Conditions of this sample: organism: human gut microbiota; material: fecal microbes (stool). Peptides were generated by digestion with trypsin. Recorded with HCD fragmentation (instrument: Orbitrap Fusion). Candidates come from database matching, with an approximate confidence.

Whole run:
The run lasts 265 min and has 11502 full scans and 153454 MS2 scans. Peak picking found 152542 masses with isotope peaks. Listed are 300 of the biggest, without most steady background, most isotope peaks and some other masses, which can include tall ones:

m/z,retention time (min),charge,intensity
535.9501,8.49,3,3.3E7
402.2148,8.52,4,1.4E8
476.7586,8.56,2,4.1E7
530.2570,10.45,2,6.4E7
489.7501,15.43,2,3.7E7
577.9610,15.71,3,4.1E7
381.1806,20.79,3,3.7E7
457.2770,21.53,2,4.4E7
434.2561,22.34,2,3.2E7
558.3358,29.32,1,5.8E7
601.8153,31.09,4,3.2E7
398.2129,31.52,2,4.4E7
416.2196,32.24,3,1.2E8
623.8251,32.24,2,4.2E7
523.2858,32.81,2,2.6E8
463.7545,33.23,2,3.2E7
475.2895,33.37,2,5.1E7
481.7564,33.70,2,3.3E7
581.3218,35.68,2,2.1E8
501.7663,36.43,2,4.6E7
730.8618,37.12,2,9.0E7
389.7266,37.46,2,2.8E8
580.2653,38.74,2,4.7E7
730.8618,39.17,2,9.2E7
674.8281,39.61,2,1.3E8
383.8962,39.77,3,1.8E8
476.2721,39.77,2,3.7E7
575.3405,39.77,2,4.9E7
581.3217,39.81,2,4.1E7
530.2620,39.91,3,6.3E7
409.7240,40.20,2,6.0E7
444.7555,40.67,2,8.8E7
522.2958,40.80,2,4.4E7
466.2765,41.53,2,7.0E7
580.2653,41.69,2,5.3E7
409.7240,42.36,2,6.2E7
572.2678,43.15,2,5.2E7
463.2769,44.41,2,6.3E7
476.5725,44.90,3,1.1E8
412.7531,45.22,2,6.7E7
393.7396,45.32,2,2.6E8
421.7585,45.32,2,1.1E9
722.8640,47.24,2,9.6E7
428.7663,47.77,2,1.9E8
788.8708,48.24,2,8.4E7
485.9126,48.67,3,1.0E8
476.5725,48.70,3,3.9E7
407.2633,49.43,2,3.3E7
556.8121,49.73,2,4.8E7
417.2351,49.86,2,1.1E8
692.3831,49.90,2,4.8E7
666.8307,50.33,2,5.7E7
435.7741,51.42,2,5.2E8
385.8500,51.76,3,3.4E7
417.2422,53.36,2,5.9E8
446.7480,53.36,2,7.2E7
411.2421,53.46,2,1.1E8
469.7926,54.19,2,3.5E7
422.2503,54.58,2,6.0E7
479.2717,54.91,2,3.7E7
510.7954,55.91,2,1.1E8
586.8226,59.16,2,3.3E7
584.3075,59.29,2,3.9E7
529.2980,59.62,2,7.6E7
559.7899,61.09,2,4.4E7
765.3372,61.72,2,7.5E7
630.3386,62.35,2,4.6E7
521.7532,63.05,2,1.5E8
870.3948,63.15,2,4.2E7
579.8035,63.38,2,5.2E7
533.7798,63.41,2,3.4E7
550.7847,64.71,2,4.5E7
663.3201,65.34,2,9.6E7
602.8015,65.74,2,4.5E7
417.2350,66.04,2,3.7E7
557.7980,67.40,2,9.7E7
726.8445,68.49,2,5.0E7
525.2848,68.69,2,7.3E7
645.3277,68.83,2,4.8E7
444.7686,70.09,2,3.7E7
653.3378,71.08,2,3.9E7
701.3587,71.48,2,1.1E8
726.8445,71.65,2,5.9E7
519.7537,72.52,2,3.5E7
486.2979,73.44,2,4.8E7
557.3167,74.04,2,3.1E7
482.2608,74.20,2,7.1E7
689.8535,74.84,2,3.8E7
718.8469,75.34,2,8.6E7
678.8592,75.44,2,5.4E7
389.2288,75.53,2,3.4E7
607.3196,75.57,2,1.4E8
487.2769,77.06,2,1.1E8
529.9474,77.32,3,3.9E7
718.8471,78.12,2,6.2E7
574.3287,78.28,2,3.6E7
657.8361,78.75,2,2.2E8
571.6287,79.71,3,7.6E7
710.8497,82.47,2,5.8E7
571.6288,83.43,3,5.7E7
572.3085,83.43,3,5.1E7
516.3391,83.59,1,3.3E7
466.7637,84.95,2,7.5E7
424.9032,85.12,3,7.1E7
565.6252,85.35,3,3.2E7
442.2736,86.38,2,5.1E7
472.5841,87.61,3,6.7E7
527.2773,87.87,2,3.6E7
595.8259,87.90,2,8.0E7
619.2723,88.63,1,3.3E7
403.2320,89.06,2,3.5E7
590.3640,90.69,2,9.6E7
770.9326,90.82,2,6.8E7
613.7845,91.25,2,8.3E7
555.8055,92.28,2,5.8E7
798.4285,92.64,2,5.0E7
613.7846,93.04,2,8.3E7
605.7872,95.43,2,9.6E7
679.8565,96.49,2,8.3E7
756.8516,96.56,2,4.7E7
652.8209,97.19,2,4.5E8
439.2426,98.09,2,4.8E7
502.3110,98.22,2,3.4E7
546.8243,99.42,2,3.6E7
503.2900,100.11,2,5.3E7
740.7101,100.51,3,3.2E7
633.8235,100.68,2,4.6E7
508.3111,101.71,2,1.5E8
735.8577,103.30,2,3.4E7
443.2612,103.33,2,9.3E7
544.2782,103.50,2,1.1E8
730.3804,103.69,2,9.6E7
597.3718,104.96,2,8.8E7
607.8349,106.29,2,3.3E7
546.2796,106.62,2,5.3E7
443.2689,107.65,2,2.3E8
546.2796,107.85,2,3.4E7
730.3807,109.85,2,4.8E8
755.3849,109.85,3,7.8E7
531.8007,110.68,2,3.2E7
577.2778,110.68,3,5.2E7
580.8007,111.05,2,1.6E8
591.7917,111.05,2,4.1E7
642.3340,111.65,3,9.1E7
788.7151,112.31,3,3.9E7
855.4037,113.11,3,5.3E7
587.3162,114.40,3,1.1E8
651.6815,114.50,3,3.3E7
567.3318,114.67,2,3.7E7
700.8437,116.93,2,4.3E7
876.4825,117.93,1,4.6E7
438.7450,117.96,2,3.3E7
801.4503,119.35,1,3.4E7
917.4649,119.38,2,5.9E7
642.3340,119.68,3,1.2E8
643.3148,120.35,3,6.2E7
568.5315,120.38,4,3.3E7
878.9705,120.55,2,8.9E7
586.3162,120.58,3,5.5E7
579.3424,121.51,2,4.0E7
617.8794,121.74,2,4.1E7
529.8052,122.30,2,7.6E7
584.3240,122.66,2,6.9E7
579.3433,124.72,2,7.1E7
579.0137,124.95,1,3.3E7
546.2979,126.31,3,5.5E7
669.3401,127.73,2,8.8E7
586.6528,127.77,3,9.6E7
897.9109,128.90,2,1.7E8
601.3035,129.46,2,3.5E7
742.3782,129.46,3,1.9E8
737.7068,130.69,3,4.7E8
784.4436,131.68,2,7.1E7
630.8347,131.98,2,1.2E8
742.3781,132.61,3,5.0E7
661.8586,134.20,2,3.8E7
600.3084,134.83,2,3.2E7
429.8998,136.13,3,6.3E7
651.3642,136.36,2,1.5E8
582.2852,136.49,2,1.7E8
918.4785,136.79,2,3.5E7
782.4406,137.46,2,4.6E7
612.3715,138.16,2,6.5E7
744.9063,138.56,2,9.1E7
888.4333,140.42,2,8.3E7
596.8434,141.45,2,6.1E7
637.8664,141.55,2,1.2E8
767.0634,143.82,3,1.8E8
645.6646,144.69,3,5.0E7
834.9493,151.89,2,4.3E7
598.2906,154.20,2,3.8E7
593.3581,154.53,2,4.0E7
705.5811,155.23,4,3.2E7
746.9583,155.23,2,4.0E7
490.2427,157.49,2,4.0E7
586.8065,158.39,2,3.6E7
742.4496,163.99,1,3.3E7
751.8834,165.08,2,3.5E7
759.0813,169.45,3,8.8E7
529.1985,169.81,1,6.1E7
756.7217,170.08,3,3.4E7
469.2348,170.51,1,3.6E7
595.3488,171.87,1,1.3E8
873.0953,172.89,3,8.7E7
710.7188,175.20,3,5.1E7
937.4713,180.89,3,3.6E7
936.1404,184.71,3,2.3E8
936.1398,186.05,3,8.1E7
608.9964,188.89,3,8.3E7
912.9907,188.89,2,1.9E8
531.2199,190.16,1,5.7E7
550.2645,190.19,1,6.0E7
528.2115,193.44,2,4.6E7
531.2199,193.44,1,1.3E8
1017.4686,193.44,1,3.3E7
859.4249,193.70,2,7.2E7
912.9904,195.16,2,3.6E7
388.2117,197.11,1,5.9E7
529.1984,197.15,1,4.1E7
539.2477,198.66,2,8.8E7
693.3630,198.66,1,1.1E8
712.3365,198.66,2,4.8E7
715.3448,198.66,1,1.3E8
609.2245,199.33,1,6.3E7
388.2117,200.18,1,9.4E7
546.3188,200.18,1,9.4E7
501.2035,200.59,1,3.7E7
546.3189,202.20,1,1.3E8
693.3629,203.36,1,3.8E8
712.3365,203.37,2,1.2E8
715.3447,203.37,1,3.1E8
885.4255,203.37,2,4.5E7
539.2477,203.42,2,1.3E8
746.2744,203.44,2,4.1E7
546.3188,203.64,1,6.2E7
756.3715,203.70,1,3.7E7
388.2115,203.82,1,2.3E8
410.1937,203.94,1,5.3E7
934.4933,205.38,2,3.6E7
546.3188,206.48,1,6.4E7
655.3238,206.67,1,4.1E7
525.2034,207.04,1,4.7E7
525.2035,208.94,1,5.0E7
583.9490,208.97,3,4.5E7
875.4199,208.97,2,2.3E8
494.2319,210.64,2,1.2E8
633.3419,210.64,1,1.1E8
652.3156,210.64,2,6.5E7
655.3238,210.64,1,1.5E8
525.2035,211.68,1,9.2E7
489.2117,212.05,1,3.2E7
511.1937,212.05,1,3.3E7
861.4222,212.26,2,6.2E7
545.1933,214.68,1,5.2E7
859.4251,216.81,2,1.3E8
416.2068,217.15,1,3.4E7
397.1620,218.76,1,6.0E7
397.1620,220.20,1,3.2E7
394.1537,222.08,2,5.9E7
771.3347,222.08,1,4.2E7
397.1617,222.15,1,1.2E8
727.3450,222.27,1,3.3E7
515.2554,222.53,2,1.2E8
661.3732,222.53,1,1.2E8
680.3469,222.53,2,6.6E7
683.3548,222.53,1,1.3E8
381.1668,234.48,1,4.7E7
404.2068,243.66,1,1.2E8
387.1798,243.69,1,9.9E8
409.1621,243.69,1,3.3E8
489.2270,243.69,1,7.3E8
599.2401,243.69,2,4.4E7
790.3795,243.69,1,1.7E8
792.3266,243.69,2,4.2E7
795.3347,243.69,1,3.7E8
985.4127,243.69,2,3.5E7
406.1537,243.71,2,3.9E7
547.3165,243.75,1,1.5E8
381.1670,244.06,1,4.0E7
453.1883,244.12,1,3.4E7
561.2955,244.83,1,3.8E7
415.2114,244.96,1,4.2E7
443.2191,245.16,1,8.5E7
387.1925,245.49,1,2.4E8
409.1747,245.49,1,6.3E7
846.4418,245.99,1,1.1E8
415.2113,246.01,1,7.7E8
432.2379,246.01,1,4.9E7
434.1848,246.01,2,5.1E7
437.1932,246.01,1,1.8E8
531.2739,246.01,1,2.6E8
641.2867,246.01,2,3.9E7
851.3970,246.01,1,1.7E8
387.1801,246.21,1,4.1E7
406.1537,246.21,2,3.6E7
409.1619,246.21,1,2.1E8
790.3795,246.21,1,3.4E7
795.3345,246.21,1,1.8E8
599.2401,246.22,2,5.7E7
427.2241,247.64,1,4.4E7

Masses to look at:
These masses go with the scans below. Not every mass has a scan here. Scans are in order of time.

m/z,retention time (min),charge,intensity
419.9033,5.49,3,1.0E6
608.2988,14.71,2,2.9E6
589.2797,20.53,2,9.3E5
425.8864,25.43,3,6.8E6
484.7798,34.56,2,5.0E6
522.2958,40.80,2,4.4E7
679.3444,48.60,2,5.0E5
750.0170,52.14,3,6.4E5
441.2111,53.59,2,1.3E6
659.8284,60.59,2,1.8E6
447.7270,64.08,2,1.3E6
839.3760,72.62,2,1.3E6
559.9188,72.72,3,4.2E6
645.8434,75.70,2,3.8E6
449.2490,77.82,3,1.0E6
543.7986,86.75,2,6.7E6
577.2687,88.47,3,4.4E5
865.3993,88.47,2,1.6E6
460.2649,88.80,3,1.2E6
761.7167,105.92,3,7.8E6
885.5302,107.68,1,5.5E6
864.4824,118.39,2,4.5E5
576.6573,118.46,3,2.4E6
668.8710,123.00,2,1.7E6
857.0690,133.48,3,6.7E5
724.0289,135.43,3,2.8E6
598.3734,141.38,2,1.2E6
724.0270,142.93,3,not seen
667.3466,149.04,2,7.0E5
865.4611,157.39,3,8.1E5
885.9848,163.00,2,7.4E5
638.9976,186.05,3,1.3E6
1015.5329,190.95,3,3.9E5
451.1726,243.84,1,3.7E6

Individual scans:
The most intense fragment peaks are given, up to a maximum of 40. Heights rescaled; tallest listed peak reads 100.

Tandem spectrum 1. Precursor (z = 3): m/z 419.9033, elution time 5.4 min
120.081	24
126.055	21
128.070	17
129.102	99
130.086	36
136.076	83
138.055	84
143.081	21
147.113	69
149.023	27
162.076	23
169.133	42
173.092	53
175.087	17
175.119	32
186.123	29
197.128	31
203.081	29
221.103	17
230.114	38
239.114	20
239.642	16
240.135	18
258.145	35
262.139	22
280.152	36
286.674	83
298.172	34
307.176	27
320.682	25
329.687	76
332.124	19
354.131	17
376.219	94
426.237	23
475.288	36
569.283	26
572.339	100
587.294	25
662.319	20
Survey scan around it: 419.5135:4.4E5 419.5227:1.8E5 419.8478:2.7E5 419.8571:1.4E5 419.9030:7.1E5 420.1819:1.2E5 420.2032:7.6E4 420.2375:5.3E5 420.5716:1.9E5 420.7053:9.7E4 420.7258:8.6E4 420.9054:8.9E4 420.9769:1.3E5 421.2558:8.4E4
First choice: GKHTYVPVTQK
Estimated probability: 99%
Assigned peaks:
129.102 y1-H2O
130.086 y1-NH3
136.076 imm Y
147.113 y1
186.123 b2
258.145 y2-NH3
286.674 y5^2
376.219 y3
426.237 internal-PVTQ
475.288 y4
569.283 b5-H2O
572.339 y5
587.294 b5

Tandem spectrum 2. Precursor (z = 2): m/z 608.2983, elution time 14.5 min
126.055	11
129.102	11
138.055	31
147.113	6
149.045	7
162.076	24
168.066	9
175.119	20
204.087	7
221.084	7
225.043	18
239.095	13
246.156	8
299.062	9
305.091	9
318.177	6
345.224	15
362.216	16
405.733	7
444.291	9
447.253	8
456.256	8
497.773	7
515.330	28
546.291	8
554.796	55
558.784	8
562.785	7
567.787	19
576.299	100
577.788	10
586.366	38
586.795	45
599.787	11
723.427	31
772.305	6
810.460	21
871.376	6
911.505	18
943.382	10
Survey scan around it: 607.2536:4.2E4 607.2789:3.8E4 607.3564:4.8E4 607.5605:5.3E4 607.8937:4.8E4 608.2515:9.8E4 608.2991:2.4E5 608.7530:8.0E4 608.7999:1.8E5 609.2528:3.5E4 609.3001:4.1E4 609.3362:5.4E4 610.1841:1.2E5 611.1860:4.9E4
First choice: [Carbamyl]-GGM[Oxidation]TSHAAVVAR
Estimated probability: 80%
Other candidates: something else 20%
Assigned peaks:
175.119 y1
246.156 y2
305.091 b3
345.224 y3
362.216 y7^2
405.733 y8^2
444.291 y4
447.253 y9-H2O^2
456.256 y9^2
515.330 y5
576.299 parent-CH4SO^2
586.366 y6
599.787 parent-NH3^2
723.427 y7
772.305 b8
810.460 y8
871.376 b9
911.505 y9

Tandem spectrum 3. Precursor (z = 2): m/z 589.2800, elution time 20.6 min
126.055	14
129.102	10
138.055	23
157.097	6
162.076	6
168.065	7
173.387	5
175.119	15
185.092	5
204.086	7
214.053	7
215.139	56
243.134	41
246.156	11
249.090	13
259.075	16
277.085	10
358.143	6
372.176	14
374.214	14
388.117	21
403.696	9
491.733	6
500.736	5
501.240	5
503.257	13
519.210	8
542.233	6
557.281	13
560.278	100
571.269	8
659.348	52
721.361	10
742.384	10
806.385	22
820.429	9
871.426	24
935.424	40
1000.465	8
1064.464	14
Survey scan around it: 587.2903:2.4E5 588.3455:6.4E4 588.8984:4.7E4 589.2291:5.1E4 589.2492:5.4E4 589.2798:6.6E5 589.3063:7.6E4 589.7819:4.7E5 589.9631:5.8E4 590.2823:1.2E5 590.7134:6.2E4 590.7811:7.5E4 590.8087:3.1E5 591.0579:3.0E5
First choice: IEEM[Oxidation]VGEQAR
Estimated probability: 99%
Assigned peaks:
129.102 internal-VG-CO
157.097 internal-VG
175.119 y1
215.139 a2
243.134 b2
246.156 y2
249.090 internal-EM[Oxidation]-CO
259.075 internal-EM[Oxidation]-H2O
277.085 internal-EM[Oxidation]
372.176 b3
374.214 y3
403.696 y7^2
503.257 y4
519.210 b4
557.281 parent-CH4SO^2
560.278 y5
659.348 y6
742.384 y7-CH4SO
806.385 y7
871.426 y8-CH4SO
935.424 y8
1000.465 y9-CH4SO
1064.464 y9

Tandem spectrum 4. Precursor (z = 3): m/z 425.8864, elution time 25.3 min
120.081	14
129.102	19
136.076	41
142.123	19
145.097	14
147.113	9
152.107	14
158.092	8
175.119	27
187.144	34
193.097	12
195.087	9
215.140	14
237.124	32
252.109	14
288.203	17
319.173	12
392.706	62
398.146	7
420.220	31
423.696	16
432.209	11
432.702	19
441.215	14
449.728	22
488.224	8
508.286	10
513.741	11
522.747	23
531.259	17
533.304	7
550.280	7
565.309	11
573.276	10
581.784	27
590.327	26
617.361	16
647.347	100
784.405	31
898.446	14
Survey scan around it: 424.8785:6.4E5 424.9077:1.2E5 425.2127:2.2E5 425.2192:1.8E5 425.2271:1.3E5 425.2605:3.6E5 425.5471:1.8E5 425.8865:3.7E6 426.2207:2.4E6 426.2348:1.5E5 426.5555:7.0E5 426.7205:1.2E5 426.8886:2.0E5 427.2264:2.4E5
First choice: LTYNHGGITGSR
Estimated probability: 99%
Assigned peaks:
136.076 imm Y
158.092 y1-NH3
175.119 y1
187.144 a2
195.087 internal-HG
215.140 b2
252.109 internal-NH
319.173 y3
392.706 y8^2
420.220 y4
441.215 y9-NH3^2
449.728 y9^2
522.747 y10-NH3^2
531.259 y10^2
533.304 y5
573.276 y11-NH3^2
581.784 y11^2
590.327 y6
647.347 y7
784.405 y8
898.446 y9

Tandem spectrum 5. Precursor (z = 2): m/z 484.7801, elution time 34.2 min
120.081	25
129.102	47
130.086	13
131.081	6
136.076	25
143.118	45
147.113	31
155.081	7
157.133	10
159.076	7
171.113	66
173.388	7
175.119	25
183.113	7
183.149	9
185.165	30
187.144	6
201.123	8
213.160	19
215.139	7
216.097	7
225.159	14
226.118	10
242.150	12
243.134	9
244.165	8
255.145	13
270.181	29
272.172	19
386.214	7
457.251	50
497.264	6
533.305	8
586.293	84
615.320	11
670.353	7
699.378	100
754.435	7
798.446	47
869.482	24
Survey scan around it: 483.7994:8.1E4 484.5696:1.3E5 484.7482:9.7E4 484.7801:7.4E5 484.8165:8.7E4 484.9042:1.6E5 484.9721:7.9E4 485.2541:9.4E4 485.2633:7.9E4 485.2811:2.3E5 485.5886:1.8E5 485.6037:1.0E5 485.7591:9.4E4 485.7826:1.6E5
First choice: VAVLEANPR
Estimated probability: 99%
Assigned peaks:
143.118 a2
171.113 b2
175.119 y1
185.165 internal-VL-CO
213.160 internal-VL
215.139 internal-LE-CO
243.134 internal-LE
255.145 y2-NH3
270.181 b3
272.172 y2
386.214 y3
457.251 y4
586.293 y5
699.378 y6
798.446 y7
869.482 y8

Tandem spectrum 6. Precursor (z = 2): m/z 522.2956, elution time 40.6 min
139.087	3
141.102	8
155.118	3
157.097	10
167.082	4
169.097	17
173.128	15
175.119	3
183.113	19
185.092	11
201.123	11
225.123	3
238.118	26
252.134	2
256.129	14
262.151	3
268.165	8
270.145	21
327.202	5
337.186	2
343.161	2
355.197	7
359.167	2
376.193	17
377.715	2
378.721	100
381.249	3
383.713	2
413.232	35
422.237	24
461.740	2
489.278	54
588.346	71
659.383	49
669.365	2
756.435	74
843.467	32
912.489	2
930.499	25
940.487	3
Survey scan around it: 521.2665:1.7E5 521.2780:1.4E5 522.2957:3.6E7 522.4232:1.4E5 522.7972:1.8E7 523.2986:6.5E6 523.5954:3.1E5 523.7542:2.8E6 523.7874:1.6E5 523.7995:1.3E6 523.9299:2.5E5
First choice: LSSPAVINSR
Estimated probability: 99%
Assigned peaks:
141.102 internal-PA-CO
157.097 internal-SP-CO
167.082 internal-SP-H2O
169.097 internal-PA
173.128 a2
175.119 y1
183.113 b2-H2O
185.092 internal-SP
201.123 b2
238.118 internal-SPA-H2O
256.129 internal-SPA
262.151 y2
268.165 internal-PAV
270.145 b3-H2O
327.202 internal-VIN
343.161 internal-SSPA
355.197 internal-SPAV
359.167 y3-NH3
376.193 y3
378.721 y7^2
381.249 internal-PAVI
413.232 y8-H2O^2
422.237 y8^2
489.278 y4
588.346 y5
659.383 y6
756.435 y7
843.467 y8
912.489 y9-H2O
930.499 y9

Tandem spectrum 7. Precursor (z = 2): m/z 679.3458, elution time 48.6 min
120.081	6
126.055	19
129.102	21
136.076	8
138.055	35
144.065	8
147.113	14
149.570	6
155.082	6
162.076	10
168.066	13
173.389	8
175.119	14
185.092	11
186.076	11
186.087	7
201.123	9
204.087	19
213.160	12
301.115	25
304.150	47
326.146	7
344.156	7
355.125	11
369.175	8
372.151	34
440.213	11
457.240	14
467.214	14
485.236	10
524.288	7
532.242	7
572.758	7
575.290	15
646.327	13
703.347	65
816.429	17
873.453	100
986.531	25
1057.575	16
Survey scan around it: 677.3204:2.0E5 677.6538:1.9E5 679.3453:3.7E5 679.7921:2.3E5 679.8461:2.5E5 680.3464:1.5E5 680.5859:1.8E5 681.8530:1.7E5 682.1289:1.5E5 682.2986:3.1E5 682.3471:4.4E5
First choice: DGQAIGIGAGQQSR
Estimated probability: 99%
Assigned peaks:
175.119 y1
186.087 internal-GQ
301.115 b3
344.156 a4
355.125 b4-NH3
372.151 b4
457.240 a5
485.236 b5
575.290 y5
646.327 y6
703.347 y7
816.429 y8
873.453 y9
986.531 y10
1057.575 y11

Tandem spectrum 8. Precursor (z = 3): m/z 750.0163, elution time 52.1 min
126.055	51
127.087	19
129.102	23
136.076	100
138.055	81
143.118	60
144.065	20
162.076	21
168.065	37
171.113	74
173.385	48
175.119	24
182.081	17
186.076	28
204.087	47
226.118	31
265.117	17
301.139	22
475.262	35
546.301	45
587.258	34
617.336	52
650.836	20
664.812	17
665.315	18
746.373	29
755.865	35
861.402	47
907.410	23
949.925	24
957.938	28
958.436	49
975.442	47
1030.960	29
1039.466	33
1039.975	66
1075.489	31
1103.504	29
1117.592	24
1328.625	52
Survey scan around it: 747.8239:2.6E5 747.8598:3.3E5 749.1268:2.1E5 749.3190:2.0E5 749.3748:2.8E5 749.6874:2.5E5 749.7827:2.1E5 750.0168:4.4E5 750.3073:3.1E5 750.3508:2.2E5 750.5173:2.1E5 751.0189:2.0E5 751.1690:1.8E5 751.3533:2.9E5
First choice: VAYTNAHYPQQNDEAANVSR
Estimated probability: 99%
Assigned peaks:
136.076 imm Y
143.118 a2
171.113 b2
175.119 y1
226.118 internal-PQ
265.117 internal-YT
475.262 y4
546.301 y5
617.336 y6
664.812 y12^2
665.315 y12^2+i
746.373 y7
861.402 y8
907.410 y16^2
957.938 y17^2
958.436 y17^2+i
975.442 y9
1030.960 y18-NH3^2
1039.466 y18^2
1039.975 y18^2+i
1103.504 y10
1328.625 y12

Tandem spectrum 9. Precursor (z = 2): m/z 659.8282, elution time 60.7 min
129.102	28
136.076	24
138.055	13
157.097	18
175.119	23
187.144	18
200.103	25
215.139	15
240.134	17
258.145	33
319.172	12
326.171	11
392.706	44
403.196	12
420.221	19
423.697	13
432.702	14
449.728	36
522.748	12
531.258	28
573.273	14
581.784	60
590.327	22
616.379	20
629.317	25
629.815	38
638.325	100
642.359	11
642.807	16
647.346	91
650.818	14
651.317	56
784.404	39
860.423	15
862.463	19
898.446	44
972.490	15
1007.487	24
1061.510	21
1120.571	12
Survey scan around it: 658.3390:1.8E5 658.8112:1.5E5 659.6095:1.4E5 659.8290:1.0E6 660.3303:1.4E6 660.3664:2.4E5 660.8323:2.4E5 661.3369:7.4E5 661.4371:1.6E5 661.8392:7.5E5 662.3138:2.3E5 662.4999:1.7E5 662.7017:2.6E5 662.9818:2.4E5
Relative to scan 4, the neutral mass is about 43.00 Da heavier. Shared peaks include that scan's y6, y7, y8, y8^2, y9, y9^2, y10^2 and y11^2. Shifted by that mass: that scan's b2 to 258.145.
First choice: [Carbamyl]-LTYNHGGITGSR
Estimated probability: 90%
Assigned peaks:
129.102 a1
136.076 imm Y
157.097 b1
175.119 y1
187.144 internal-IT-CO
215.139 internal-IT
240.134 b2-H2O
258.145 b2
319.172 y3
392.706 y8^2
403.196 b3-H2O
420.221 y4
449.728 y9^2
522.748 y10-NH3^2
531.258 y10^2
573.273 y11-NH3^2
581.784 y11^2
590.327 y6
647.346 y7
650.818 parent-H2O^2
651.317 parent-NH3^2
784.404 y8
898.446 y9
1061.510 y10

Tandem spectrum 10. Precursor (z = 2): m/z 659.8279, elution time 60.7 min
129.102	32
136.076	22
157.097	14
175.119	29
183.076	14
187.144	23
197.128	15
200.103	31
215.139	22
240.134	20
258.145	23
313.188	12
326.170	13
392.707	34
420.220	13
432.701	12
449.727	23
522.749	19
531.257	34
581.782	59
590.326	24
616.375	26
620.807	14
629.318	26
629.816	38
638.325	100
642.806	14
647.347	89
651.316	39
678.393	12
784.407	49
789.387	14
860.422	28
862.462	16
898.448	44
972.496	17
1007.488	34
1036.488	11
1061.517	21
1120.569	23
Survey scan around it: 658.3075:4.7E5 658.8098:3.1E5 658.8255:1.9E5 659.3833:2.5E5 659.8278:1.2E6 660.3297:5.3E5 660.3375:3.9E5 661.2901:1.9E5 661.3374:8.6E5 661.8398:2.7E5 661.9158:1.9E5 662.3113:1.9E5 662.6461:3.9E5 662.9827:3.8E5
The same precursor as scan 9 and at about the same time. Recurring here: scan 9's y7, y8, y8^2, y9, y9^2, y10, y10^2 and y11^2.
First choice: [Carbamyl]-LTYNHGGITGSR
Estimated probability: 90%
Assigned peaks:
129.102 a1
136.076 imm Y
157.097 b1
175.119 y1
187.144 internal-IT-CO
197.128 internal-IT-H2O
215.139 internal-IT
240.134 b2-H2O
258.145 b2
392.707 y8^2
420.220 y4
449.727 y9^2
522.749 y10-NH3^2
531.257 y10^2
581.782 y11^2
590.326 y6
647.347 y7
651.316 parent-NH3^2
784.407 y8
898.448 y9
1061.517 y10

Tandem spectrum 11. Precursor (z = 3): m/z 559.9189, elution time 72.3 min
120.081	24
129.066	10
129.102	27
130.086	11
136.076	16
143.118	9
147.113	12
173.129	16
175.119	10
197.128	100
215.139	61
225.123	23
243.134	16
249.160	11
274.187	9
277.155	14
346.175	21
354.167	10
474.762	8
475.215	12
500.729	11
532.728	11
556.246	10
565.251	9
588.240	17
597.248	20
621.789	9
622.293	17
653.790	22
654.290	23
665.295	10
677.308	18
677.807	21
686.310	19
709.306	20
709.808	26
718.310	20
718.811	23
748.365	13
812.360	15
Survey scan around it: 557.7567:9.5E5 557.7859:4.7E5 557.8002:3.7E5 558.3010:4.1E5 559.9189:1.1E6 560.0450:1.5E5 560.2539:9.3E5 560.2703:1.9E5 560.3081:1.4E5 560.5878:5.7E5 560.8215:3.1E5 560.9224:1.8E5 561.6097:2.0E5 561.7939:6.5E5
First choice: EIELEDHFENM[Oxidation]GAK
Estimated probability: 99%
Assigned peaks:
120.081 imm F
129.066 internal-GA
129.102 y1-H2O
130.086 y1-NH3
147.113 y1
215.139 a2
225.123 b2-H2O
243.134 b2
354.167 b3-H2O
475.215 y8^2
500.729 y9-CH4SO^2
532.728 y9^2
565.251 y10-CH4SO^2
588.240 y10-H2O^2
597.248 y10^2
621.789 y11-CH4SO^2
653.790 y11^2
654.290 y11^2+i
665.295 y6
686.310 y12-CH4SO^2
709.306 y12-H2O^2
709.808 y12-H2O^2+i
718.310 y12^2
718.811 y12^2+i
748.365 y7-CH4SO
812.360 y7

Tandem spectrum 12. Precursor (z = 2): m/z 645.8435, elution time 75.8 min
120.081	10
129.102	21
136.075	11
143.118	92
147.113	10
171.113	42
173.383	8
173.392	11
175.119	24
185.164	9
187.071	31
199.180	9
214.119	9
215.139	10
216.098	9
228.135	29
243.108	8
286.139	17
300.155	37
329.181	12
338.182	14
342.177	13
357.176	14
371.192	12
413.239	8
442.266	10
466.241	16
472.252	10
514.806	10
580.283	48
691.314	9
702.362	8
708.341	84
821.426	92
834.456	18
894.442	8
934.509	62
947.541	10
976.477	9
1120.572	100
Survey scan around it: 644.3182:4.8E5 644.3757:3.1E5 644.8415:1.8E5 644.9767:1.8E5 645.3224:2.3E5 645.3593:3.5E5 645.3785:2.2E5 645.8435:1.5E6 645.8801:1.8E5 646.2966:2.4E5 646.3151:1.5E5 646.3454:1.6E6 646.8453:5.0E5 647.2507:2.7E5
First choice: AVGELLQNQYR
Estimated probability: 99%
Assigned peaks:
136.075 imm Y
143.118 a2
171.113 b2
175.119 y1
187.071 internal-GE
228.135 b3
243.108 internal-QN
286.139 internal-VGE
300.155 internal-GEL
329.181 a4
338.182 y2
357.176 b4
413.239 internal-GELL
466.241 y3
580.283 y4
691.314 y5-NH3
708.341 y5
821.426 y6
934.509 y7
1120.572 y9

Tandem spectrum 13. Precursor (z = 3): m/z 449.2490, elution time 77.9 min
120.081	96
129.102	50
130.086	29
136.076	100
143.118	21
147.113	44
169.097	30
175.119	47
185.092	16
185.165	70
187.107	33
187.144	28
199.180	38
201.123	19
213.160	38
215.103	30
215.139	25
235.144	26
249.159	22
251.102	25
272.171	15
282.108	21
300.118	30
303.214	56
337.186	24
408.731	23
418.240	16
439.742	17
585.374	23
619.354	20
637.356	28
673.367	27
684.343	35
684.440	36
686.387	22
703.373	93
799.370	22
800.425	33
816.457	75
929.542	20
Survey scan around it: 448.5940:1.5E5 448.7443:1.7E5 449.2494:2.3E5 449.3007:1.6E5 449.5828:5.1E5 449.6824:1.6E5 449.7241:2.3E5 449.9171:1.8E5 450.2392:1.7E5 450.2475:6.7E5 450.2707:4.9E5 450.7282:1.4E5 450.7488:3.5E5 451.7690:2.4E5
First choice: VDTTILGLDDKR
Estimated probability: 99%
Assigned peaks:
175.119 y1
187.107 a2
215.103 b2
303.214 y2
408.731 y7^2
418.240 y3
673.367 parent^2
703.373 y6
816.457 y7
929.542 y8

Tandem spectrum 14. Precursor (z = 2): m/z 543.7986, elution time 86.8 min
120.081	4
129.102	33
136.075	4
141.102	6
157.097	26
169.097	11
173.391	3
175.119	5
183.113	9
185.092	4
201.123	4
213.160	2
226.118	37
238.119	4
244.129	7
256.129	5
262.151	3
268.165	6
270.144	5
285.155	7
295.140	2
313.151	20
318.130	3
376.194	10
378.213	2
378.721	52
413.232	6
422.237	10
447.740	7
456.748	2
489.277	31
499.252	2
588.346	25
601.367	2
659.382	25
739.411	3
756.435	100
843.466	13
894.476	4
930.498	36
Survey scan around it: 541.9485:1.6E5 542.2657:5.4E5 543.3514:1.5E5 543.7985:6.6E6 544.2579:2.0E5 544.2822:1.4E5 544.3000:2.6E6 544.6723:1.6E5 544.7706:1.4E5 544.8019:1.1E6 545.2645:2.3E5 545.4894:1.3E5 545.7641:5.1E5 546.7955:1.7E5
Against scan 6, the neutral mass is about 43.01 Da heavier. Recurring here: scan 6's y4, y5, y6, y7, y7^2, y8, y8^2 and y9. Moved by the same mass: that scan's b2 to 244.129.
First choice: [Carbamyl]-LSSPAVINSR
Estimated probability: 90%
Assigned peaks:
129.102 a1
141.102 internal-PA-CO
157.097 b1
169.097 internal-PA
175.119 y1
185.092 internal-SP
213.160 internal-VI
226.118 b2-H2O
238.119 internal-SPA-H2O
244.129 b2
256.129 internal-SPA
262.151 y2
268.165 internal-PAV
313.151 b3-H2O
376.194 y3
378.721 y7^2
413.232 y8-H2O^2
422.237 y8^2
456.748 y9-H2O^2
489.277 y4
499.252 b5
588.346 y5
659.382 y6
739.411 y7-NH3
756.435 y7
843.466 y8
930.498 y9

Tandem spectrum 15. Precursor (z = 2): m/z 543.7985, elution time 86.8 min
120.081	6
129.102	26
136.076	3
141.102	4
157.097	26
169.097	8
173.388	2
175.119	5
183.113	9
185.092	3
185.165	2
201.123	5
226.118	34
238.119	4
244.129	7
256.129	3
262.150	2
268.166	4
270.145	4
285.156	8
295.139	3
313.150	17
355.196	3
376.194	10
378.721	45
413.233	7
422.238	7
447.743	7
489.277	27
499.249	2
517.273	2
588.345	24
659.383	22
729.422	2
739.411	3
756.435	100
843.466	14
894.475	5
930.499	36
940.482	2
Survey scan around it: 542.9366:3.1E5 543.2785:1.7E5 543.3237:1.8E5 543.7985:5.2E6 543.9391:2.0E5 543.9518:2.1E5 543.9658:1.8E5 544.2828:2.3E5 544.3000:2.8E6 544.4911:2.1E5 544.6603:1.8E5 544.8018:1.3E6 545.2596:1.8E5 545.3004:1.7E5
The same precursor as scan 14 and at about the same time. Shared peaks include that scan's y4, y5, y6, y7, y7^2, y8, y8^2 and y9.
First choice: [Carbamyl]-LSSPAVINSR
Estimated probability: 90%
Assigned peaks:
129.102 a1
141.102 internal-PA-CO
157.097 b1
169.097 internal-PA
175.119 y1
185.092 internal-SP
226.118 b2-H2O
238.119 internal-SPA-H2O
244.129 b2
256.129 internal-SPA
262.150 y2
268.166 internal-PAV
313.150 b3-H2O
355.196 internal-SPAV
376.194 y3
378.721 y7^2
413.233 y8-H2O^2
422.238 y8^2
489.277 y4
499.249 b5
588.345 y5
659.383 y6
739.411 y7-NH3
756.435 y7
843.466 y8
894.475 b9-H2O
930.499 y9

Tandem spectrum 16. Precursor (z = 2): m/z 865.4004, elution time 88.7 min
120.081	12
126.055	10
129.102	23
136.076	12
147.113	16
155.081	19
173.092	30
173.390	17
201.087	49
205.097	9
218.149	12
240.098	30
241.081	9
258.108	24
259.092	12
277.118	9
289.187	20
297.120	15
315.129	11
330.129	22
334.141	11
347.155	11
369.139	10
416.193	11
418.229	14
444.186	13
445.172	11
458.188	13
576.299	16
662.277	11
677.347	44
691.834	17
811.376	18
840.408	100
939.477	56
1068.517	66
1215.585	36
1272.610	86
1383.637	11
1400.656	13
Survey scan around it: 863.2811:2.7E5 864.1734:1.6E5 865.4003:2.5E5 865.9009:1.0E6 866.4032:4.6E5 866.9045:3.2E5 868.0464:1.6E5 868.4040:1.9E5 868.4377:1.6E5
First choice: AEEQGFEVYTSAEAAK
Estimated probability: 99%
Assigned peaks:
120.081 imm F
129.102 y1-H2O
136.076 imm Y
147.113 y1
173.092 a2
201.087 b2
205.097 internal-GF
218.149 y2
240.098 internal-EQ-H2O
241.081 internal-EE-H2O
258.108 internal-EQ
259.092 internal-EE
277.118 internal-FE
289.187 y3
297.120 internal-EQG-H2O
315.129 internal-EQG
330.129 b3
334.141 internal-GFE
418.229 y4
458.188 b4
576.299 y6
662.277 b6
677.347 y7
691.834 y13-H2O^2
840.408 y8
939.477 y9
1068.517 y10
1215.585 y11
1272.610 y12
1383.637 y13-NH3
1400.656 y13

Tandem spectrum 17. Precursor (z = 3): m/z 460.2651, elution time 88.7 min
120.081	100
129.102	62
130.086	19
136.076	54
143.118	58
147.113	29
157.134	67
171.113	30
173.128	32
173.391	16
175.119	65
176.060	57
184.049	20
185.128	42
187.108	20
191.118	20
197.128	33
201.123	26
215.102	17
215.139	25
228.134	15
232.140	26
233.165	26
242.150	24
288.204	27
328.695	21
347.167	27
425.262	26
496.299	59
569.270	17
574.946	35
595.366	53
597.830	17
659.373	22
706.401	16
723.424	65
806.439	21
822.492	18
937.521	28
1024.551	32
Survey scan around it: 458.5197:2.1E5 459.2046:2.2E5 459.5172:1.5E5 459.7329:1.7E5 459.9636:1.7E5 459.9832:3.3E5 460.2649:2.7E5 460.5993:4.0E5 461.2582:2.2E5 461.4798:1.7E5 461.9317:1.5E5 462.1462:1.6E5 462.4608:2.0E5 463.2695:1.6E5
First choice: LAGLSDVQVAHLR
Estimated probability: 99%
Assigned peaks:
157.134 a2
175.119 y1
185.128 b2
242.150 b3
288.204 y2
425.262 y3
496.299 y4
595.366 y5
597.830 y11^2
706.401 y6-NH3
723.424 y6
822.492 y7
937.521 y8
1024.551 y9

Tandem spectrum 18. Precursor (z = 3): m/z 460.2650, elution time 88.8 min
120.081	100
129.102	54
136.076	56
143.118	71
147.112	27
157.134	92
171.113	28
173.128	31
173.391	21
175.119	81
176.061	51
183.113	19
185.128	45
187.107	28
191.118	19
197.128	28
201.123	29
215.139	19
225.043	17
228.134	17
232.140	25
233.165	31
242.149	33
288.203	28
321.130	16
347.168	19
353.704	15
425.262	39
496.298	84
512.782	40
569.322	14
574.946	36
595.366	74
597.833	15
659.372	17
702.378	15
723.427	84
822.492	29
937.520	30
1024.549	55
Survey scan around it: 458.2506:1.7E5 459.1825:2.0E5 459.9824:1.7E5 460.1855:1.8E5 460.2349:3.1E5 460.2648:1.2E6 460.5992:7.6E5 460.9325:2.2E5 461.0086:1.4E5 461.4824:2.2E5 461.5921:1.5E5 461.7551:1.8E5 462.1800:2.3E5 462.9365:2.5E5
Same precursor as scan 17 and at about the same time. Shared peaks include that scan's y3, y4, y5, y6, y7, y8, y9 and y11^2.
First choice: LAGLSDVQVAHLR
Estimated probability: 99%
Assigned peaks:
143.118 internal-GL-CO
157.134 a2
171.113 internal-GL
173.128 internal-LS-CO
175.119 y1
183.113 internal-LS-H2O
185.128 b2
201.123 internal-LS
228.134 internal-VQ
242.149 b3
288.203 y2
353.704 y6-NH3^2
425.262 y3
496.298 y4
512.782 y9^2
569.322 y10^2
595.366 y5
597.833 y11^2
723.427 y6
822.492 y7
937.520 y8
1024.549 y9

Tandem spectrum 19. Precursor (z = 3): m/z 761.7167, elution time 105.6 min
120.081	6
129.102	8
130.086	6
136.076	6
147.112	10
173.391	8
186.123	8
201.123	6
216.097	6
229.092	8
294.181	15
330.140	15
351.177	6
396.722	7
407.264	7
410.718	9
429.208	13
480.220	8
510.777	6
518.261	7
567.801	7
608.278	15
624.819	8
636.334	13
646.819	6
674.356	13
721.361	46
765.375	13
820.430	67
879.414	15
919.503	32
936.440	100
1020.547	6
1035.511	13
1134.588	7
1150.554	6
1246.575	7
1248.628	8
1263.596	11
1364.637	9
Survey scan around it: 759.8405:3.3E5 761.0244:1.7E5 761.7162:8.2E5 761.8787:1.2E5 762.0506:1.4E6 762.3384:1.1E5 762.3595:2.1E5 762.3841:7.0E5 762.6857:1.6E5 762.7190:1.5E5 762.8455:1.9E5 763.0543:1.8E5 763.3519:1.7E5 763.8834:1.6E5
First choice: VNHEQLVVTGGNVGNENDIFK
Estimated probability: 99%
Assigned peaks:
120.081 imm F
129.102 y1-H2O
130.086 y1-NH3
147.112 y1
186.123 a2
201.123 internal-VT
216.097 internal-TGG
229.092 internal-GGN
294.181 y2
330.140 internal-TGGN
351.177 b3
407.264 y3
410.718 b7^2
480.220 b4
510.777 b9^2
518.261 y9^2
567.801 b11^2
608.278 b5
624.819 b12^2
636.334 y5
674.356 b13^2
721.361 b6
765.375 y6
820.430 b7
879.414 y7
919.503 b8
936.440 y8
1020.547 b9
1035.511 y9
1134.588 b11
1246.575 y12-NH3
1248.628 b12
1263.596 y12
1364.637 y13

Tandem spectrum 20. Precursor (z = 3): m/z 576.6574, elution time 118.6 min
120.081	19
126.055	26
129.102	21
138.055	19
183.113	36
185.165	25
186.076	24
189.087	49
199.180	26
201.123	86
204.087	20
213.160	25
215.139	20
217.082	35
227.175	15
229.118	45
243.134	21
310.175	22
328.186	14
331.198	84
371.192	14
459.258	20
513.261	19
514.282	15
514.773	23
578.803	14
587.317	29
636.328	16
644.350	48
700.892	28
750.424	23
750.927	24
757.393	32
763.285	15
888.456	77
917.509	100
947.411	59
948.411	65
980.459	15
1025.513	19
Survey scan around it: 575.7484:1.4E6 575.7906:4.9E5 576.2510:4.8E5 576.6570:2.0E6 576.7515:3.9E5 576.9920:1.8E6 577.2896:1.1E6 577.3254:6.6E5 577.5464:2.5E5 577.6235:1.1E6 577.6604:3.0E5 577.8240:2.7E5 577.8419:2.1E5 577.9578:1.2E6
First choice: EVVLLEQPFVKDPSK
Estimated probability: 90%
Assigned peaks:
120.081 imm F
129.102 y1-H2O
185.165 internal-VL-CO
199.180 internal-LL-CO
201.123 a2
213.160 internal-VL
215.139 internal-LE-CO
227.175 internal-LL
229.118 b2
243.134 internal-LE
310.175 b3-H2O
328.186 b3
331.198 y3
371.192 internal-LEQ
459.258 y8^2
514.282 y9-H2O^2
514.773 y9-NH3^2
578.803 y10-H2O^2
587.317 internal-PFVKD
644.350 y11^2
700.892 y12^2
750.424 y13^2
750.927 y13^2+i
917.509 y8

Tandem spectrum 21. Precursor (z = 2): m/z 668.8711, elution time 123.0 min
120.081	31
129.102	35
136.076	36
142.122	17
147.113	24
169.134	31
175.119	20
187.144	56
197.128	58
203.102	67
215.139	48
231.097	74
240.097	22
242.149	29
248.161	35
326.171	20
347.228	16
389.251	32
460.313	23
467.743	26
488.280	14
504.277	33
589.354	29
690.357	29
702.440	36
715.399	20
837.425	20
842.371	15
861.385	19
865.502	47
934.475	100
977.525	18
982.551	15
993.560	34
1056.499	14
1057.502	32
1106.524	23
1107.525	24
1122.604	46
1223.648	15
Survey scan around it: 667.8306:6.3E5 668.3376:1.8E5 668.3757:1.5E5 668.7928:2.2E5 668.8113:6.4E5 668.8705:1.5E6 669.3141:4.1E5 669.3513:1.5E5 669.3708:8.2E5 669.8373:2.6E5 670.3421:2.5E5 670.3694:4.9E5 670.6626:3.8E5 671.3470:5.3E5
First choice: LTEQYLELVTK
Estimated probability: 99%
Assigned peaks:
129.102 y1-H2O
136.076 imm Y
147.113 y1
187.144 a2
197.128 b2-H2O
215.139 b2
248.161 y2
326.171 b3-H2O
347.228 y3
460.313 y4
488.280 y8-H2O^2
589.354 y5
702.440 y6
865.502 y7
993.560 y8
1122.604 y9
1223.648 y10
Likely also present: TEGDPFWDTIR [z=2] - y1 175.119, b2 231.097, y3 389.251, y4 504.277, y5 690.357, y6 837.425, y7 934.475, y9 1106.524

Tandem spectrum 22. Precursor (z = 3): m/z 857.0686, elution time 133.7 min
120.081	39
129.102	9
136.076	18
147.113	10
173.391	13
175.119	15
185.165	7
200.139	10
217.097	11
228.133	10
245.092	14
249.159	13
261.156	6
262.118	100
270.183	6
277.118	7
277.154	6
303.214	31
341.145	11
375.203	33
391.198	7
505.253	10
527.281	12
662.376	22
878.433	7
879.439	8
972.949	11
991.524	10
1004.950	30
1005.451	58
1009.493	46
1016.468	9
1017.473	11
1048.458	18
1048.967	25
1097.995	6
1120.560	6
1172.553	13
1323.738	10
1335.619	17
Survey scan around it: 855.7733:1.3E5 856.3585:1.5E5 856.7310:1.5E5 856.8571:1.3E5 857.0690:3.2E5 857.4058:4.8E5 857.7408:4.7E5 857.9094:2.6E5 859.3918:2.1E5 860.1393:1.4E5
First choice: FNIVSPGADM[Oxidation]SVYYPYTETDKR
Estimated probability: 90%
Assigned peaks:
120.081 imm F
136.076 imm Y
175.119 y1
200.139 internal-NI-CO
228.133 internal-NI
245.092 b2-NH3
262.118 b2
303.214 y2
341.145 internal-PGAD
375.203 b3
505.253 y8^2
972.949 y17-CH4SO^2
1004.950 y17^2
1005.451 y17^2+i
1009.493 y8
1097.995 y19^2
1172.553 y9
1335.619 y10

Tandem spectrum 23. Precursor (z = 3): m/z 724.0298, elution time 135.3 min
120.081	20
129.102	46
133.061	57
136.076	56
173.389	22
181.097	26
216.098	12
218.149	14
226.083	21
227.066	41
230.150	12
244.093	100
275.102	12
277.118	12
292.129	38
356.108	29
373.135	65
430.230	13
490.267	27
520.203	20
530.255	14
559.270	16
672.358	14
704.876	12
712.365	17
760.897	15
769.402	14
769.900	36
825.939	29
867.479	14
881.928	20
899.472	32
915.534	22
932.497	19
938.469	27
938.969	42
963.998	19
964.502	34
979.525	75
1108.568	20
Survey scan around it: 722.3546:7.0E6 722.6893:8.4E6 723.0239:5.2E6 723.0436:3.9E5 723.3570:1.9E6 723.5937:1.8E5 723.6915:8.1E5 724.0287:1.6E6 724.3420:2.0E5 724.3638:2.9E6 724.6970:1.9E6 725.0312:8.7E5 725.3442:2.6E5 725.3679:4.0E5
First choice: DQEFIEATKEPGLTFM[Oxidation]VAK
Estimated probability: 99%
Assigned peaks:
120.081 imm F
129.102 y1-H2O
216.098 a2
218.149 y2
226.083 b2-H2O
227.066 b2-NH3
230.150 internal-TK
244.093 b2
277.118 internal-EF
356.108 b3-NH3
373.135 b3
430.230 internal-EATK
490.267 y9^2
520.203 b4
704.876 y13^2
712.365 y6
769.402 y14^2
825.939 y15^2
867.479 y16-CH4SO^2
899.472 y16^2
915.534 y9-CH4SO
963.998 y17^2
964.502 y17^2+i
979.525 y9
1108.568 y10

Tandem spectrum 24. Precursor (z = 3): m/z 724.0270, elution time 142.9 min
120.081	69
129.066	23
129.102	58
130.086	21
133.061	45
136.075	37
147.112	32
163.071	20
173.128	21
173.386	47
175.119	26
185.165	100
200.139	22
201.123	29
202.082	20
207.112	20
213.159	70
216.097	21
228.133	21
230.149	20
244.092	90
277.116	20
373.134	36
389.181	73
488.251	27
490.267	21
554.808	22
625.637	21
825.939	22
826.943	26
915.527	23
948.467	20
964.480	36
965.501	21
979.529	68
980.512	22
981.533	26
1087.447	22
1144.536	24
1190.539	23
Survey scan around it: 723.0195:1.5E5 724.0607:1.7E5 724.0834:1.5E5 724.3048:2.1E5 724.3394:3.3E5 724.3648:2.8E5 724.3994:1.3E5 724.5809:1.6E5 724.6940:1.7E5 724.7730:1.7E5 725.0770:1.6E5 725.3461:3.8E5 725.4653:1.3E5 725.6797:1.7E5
First choice: DQEFIEATKEPGLTFM[Oxidation]VAK
Estimated probability: 20%
Other candidates: DQEFIEATKEP[Oxidation]GLTFMVAK 15%; something else 65%
Assigned peaks (top candidate):
120.081 imm F
129.102 y1-H2O
130.086 y1-NH3
147.112 y1
200.139 y2-H2O
201.123 y2-NH3
216.097 a2
244.092 b2
373.134 b3
490.267 y9^2
825.939 y15^2
915.527 y9-CH4SO
979.529 y9

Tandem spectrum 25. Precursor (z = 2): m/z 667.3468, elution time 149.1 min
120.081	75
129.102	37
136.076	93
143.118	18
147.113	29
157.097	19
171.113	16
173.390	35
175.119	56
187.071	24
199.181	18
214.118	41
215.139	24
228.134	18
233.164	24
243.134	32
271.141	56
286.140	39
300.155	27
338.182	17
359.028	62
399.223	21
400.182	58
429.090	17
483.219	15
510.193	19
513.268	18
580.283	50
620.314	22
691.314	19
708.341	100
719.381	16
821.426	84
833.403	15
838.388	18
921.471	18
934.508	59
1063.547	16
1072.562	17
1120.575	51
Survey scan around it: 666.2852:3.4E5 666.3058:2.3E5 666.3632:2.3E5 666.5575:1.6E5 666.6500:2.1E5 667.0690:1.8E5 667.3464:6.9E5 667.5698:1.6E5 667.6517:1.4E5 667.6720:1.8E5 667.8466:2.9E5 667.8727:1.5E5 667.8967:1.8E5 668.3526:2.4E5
Compared with scan 12, this peptide measures about 43.01 Da heavier. The peaks in common include that scan's y1, y2, y4, y5, y6, y7 and y9. Moved by the same mass: that scan's b2 to 214.118, b3 to 271.141, b4 to 400.182.
First choice: [Carbamyl]-AVGELLQNQYR
Estimated probability: 85%
Other candidates: something else 15%
Assigned peaks:
129.102 internal-VG-CO
136.076 imm Y
157.097 internal-VG
175.119 y1
187.071 internal-GE
214.118 b2
215.139 internal-EL-CO
243.134 internal-EL
271.141 b3
286.140 internal-VGE
300.155 internal-GEL
338.182 y2
399.223 internal-VGEL
400.182 b4
513.268 b5
580.283 y4
691.314 y5-NH3
708.341 y5
821.426 y6
934.508 y7
1063.547 y8
1120.575 y9

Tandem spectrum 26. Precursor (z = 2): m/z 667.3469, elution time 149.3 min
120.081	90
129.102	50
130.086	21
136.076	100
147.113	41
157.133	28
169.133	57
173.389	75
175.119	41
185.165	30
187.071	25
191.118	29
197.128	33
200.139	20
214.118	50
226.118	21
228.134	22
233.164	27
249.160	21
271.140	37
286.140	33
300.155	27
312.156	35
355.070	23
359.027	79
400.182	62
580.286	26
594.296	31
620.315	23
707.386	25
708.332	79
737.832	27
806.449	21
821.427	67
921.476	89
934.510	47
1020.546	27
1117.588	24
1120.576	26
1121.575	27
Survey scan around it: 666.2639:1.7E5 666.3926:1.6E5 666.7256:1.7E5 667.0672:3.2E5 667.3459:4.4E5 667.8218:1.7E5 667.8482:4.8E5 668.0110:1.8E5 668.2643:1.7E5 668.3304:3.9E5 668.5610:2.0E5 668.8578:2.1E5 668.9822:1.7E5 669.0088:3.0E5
The same precursor as scan 25 and at about the same time. Shared peaks include that scan's b2, b3, b4, y1, y4, y6, y7 and y9.
First choice: [Carbamyl]-AVGELLQNQYR
Estimated probability: 85%
Other candidates: something else 15%
Assigned peaks:
136.076 imm Y
175.119 y1
214.118 b2
271.140 b3
286.140 internal-VGE
300.155 internal-GEL
400.182 b4
580.286 y4
821.427 y6
934.510 y7
1120.576 y9
1121.575 y9+i

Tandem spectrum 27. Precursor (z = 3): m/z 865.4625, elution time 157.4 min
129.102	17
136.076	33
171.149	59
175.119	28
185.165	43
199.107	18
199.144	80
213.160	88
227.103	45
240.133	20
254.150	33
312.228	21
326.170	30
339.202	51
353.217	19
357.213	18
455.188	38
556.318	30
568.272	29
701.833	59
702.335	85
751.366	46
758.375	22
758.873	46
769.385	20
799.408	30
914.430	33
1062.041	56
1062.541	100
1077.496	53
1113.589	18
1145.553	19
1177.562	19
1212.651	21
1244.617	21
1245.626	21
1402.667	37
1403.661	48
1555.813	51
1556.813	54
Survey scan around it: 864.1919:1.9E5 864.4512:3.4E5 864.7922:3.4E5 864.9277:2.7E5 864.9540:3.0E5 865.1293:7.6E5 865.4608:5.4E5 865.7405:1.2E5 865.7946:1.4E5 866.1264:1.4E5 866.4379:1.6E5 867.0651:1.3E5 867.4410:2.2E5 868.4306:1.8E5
First choice: VVISAPAGNDLPTIVYNVNHEELK picked at isotope +2
Estimated probability: 90%
Assigned peaks:
129.102 y1-H2O
136.076 imm Y
171.149 a2
199.144 b2
240.133 internal-APA
312.228 b3
326.170 internal-DLP
455.188 internal-PAGND
568.272 internal-PAGNDL
751.366 y6-H2O
769.385 y6
1062.041 y19^2
1062.541 y19^2+i
1145.553 y9
1244.617 y10
1245.626 y10+i
1555.813 y13
1556.813 y13+i

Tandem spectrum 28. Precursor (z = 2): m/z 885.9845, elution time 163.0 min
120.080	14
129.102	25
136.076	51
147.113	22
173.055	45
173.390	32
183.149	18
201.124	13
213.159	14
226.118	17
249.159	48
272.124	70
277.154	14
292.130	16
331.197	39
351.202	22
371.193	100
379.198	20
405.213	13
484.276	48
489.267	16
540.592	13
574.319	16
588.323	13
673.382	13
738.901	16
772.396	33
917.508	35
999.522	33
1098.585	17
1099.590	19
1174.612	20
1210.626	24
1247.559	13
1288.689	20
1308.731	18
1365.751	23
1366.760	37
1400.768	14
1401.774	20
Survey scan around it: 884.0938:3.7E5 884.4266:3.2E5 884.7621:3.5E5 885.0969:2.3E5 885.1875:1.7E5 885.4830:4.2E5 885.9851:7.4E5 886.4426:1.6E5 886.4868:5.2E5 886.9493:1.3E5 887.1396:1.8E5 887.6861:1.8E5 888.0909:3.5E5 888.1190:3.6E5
Against scan 20, the neutral mass is about 43.00 Da heavier. Shared peaks include scan 20's y3 and y8. Shifted by that mass: that scan's b2 to 272.124, b3 to 371.193.
First choice: [Carbamyl]-EVVLLEQPFVKDPSK
Estimated probability: 90%
Assigned peaks:
120.080 imm F
129.102 y1-H2O
147.113 y1
173.055 b1
213.159 internal-VL
226.118 internal-QP
272.124 b2
331.197 y3
371.193 b3
484.276 b4
574.319 y5
673.382 y6
917.508 y8
1098.585 b9
1099.590 b9+i
1174.612 y10
1400.768 y12
1401.774 y12+i

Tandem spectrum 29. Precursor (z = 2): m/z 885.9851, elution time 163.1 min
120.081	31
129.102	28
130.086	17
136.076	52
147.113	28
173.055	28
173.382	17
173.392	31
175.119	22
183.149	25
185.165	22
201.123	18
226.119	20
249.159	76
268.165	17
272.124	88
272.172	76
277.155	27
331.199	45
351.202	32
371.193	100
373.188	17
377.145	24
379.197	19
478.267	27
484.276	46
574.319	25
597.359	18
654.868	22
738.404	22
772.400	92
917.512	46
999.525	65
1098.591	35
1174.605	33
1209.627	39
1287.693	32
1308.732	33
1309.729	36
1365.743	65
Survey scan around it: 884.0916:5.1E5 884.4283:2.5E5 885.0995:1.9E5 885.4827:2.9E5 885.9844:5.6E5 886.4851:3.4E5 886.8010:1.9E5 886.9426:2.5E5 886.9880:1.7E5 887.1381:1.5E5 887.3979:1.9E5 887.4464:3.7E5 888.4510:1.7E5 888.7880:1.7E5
The same precursor as scan 28 and at about the same time. Recurring here: that scan's b3, b4, b9, y1, y3, y5, y8 and y10.
First choice: [Carbamyl]-EVVLLEQPFVKDPSK
Estimated probability: 90%
Assigned peaks:
120.081 imm F
129.102 y1-H2O
130.086 y1-NH3
147.113 y1
173.055 b1
226.119 internal-QP
272.124 b2
331.199 y3
371.193 b3
373.188 internal-QPF
484.276 b4
574.319 y5
597.359 b5
654.868 b11-NH3^2
917.512 y8
1098.591 b9
1174.605 y10
1287.693 y11

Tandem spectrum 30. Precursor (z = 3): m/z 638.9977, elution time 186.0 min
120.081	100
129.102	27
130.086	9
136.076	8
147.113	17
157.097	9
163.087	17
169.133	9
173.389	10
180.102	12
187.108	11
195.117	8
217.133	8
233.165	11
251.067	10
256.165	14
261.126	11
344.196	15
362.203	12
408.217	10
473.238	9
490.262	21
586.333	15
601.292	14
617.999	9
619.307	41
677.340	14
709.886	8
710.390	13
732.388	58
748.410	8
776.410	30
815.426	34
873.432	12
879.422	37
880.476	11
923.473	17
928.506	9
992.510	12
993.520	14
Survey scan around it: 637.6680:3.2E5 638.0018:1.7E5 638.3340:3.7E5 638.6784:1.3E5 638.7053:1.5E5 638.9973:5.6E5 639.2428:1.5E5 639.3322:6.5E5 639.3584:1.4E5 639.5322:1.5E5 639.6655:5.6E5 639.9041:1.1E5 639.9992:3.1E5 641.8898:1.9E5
First choice: [Carbamyl]-FNKPFVFLM[Oxidation]IEQNTK
Estimated probability: 80%
Other candidates: something else 20%
Assigned peaks:
120.081 imm F
129.102 y1-H2O
130.086 y1-NH3
147.113 y1
163.087 a1
261.126 internal-LM[Oxidation]
344.196 y3-H2O
362.203 y3
473.238 y4-NH3
490.262 y4
601.292 y5-H2O
619.307 y5
677.340 b5
732.388 y6
748.410 a6
776.410 b6
815.426 y7-CH4SO
879.422 y7
923.473 b7
928.506 y8-CH4SO
992.510 y8
993.520 y8+i

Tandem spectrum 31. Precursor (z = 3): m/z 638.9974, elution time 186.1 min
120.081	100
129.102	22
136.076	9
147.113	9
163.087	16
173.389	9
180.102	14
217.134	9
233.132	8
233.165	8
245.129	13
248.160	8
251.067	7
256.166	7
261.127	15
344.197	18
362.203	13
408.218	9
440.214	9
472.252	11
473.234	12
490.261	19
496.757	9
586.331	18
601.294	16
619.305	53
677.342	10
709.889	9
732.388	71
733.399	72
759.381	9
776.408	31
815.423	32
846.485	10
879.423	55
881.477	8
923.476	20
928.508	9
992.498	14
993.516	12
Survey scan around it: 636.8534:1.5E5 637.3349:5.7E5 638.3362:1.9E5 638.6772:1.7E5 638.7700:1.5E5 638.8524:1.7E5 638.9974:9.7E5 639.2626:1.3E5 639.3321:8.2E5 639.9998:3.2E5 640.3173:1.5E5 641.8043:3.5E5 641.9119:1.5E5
First choice: [Carbamyl]-FNKPFVFLM[Oxidation]IEQNTK
Estimated probability: 70%
Other candidates: something else 30%
Assigned peaks:
120.081 imm F
129.102 y1-H2O
147.113 y1
163.087 a1
217.134 internal-PF-CO
233.132 internal-LM[Oxidation]-CO
245.129 internal-PF
248.160 y2
261.127 internal-LM[Oxidation]
344.197 y3-H2O
362.203 y3
408.218 y7-CH4SO^2
440.214 y7^2
472.252 y4-H2O
473.234 y4-NH3
490.261 y4
496.757 y8^2
601.294 y5-H2O
619.305 y5
677.342 b5
732.388 y6
759.381 b6-NH3
776.408 b6
815.423 y7-CH4SO
879.423 y7
923.476 b7
928.508 y8-CH4SO
992.498 y8

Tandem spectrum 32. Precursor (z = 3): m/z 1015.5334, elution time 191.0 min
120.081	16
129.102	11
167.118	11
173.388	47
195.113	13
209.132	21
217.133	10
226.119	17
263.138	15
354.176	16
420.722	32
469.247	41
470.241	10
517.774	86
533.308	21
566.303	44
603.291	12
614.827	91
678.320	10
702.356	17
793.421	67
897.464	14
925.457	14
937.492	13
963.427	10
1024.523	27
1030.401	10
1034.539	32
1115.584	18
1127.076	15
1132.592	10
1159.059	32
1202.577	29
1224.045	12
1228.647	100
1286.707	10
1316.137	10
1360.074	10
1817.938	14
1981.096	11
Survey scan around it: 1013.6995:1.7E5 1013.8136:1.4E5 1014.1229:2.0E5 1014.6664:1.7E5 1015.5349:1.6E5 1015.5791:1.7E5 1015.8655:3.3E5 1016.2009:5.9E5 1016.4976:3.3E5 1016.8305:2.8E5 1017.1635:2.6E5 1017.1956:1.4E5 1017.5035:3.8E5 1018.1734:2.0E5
First choice: PYPPGPLAPPQPFGPGFVPPPPPPPYGPGR
Estimated probability: 60%
Other candidates: something else 40%
Assigned peaks:
120.081 imm F
167.118 internal-PP-CO
195.113 internal-PP
226.119 internal-PQ
420.722 y8^2
469.247 y9^2
470.241 internal-PQPF
517.774 y10^2
533.308 internal-PPGPLA
566.303 y11^2
603.291 internal-PFGPGF
614.827 y12^2
793.421 b8
937.492 y9
1034.539 y10
1115.584 b11
1228.647 y12

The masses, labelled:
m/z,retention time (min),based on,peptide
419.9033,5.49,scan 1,GKHTYVPVTQK
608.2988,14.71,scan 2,[Carbamyl]-GGM[Oxidation]TSHAAVVAR (uncertain)
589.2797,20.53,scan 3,IEEM[Oxidation]VGEQAR
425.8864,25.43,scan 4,LTYNHGGITGSR
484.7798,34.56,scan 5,VAVLEANPR
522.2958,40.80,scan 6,LSSPAVINSR
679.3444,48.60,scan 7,DGQAIGIGAGQQSR
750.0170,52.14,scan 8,VAYTNAHYPQQNDEAANVSR
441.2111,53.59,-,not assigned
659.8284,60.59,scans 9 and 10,[Carbamyl]-LTYNHGGITGSR
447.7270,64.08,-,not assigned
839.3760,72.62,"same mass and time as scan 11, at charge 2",EIELEDHFENM[Oxidation]GAK
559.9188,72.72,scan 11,EIELEDHFENM[Oxidation]GAK
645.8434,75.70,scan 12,AVGELLQNQYR
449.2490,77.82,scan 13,VDTTILGLDDKR
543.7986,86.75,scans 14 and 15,[Carbamyl]-LSSPAVINSR
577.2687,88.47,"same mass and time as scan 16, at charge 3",AEEQGFEVYTSAEAAK
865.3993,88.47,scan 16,AEEQGFEVYTSAEAAK
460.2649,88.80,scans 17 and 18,LAGLSDVQVAHLR
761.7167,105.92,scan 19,VNHEQLVVTGGNVGNENDIFK
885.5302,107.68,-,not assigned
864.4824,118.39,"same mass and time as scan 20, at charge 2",EVVLLEQPFVKDPSK
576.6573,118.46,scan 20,EVVLLEQPFVKDPSK
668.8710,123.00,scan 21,LTEQYLELVTK
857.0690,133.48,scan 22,FNIVSPGADM[Oxidation]SVYYPYTETDKR
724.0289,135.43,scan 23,DQEFIEATKEPGLTFM[Oxidation]VAK
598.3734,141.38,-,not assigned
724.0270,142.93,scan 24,DQEFIEATKEPGLTFM[Oxidation]VAK (only a guess)
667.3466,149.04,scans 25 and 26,[Carbamyl]-AVGELLQNQYR
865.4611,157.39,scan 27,VVISAPAGNDLPTIVYNVNHEELK picked at isotope +2
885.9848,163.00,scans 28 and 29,[Carbamyl]-EVVLLEQPFVKDPSK
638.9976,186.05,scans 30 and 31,[Carbamyl]-FNKPFVFLM[Oxidation]IEQNTK (uncertain)
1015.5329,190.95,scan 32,PYPPGPLAPPQPFGPGFVPPPPPPPYGPGR (uncertain)
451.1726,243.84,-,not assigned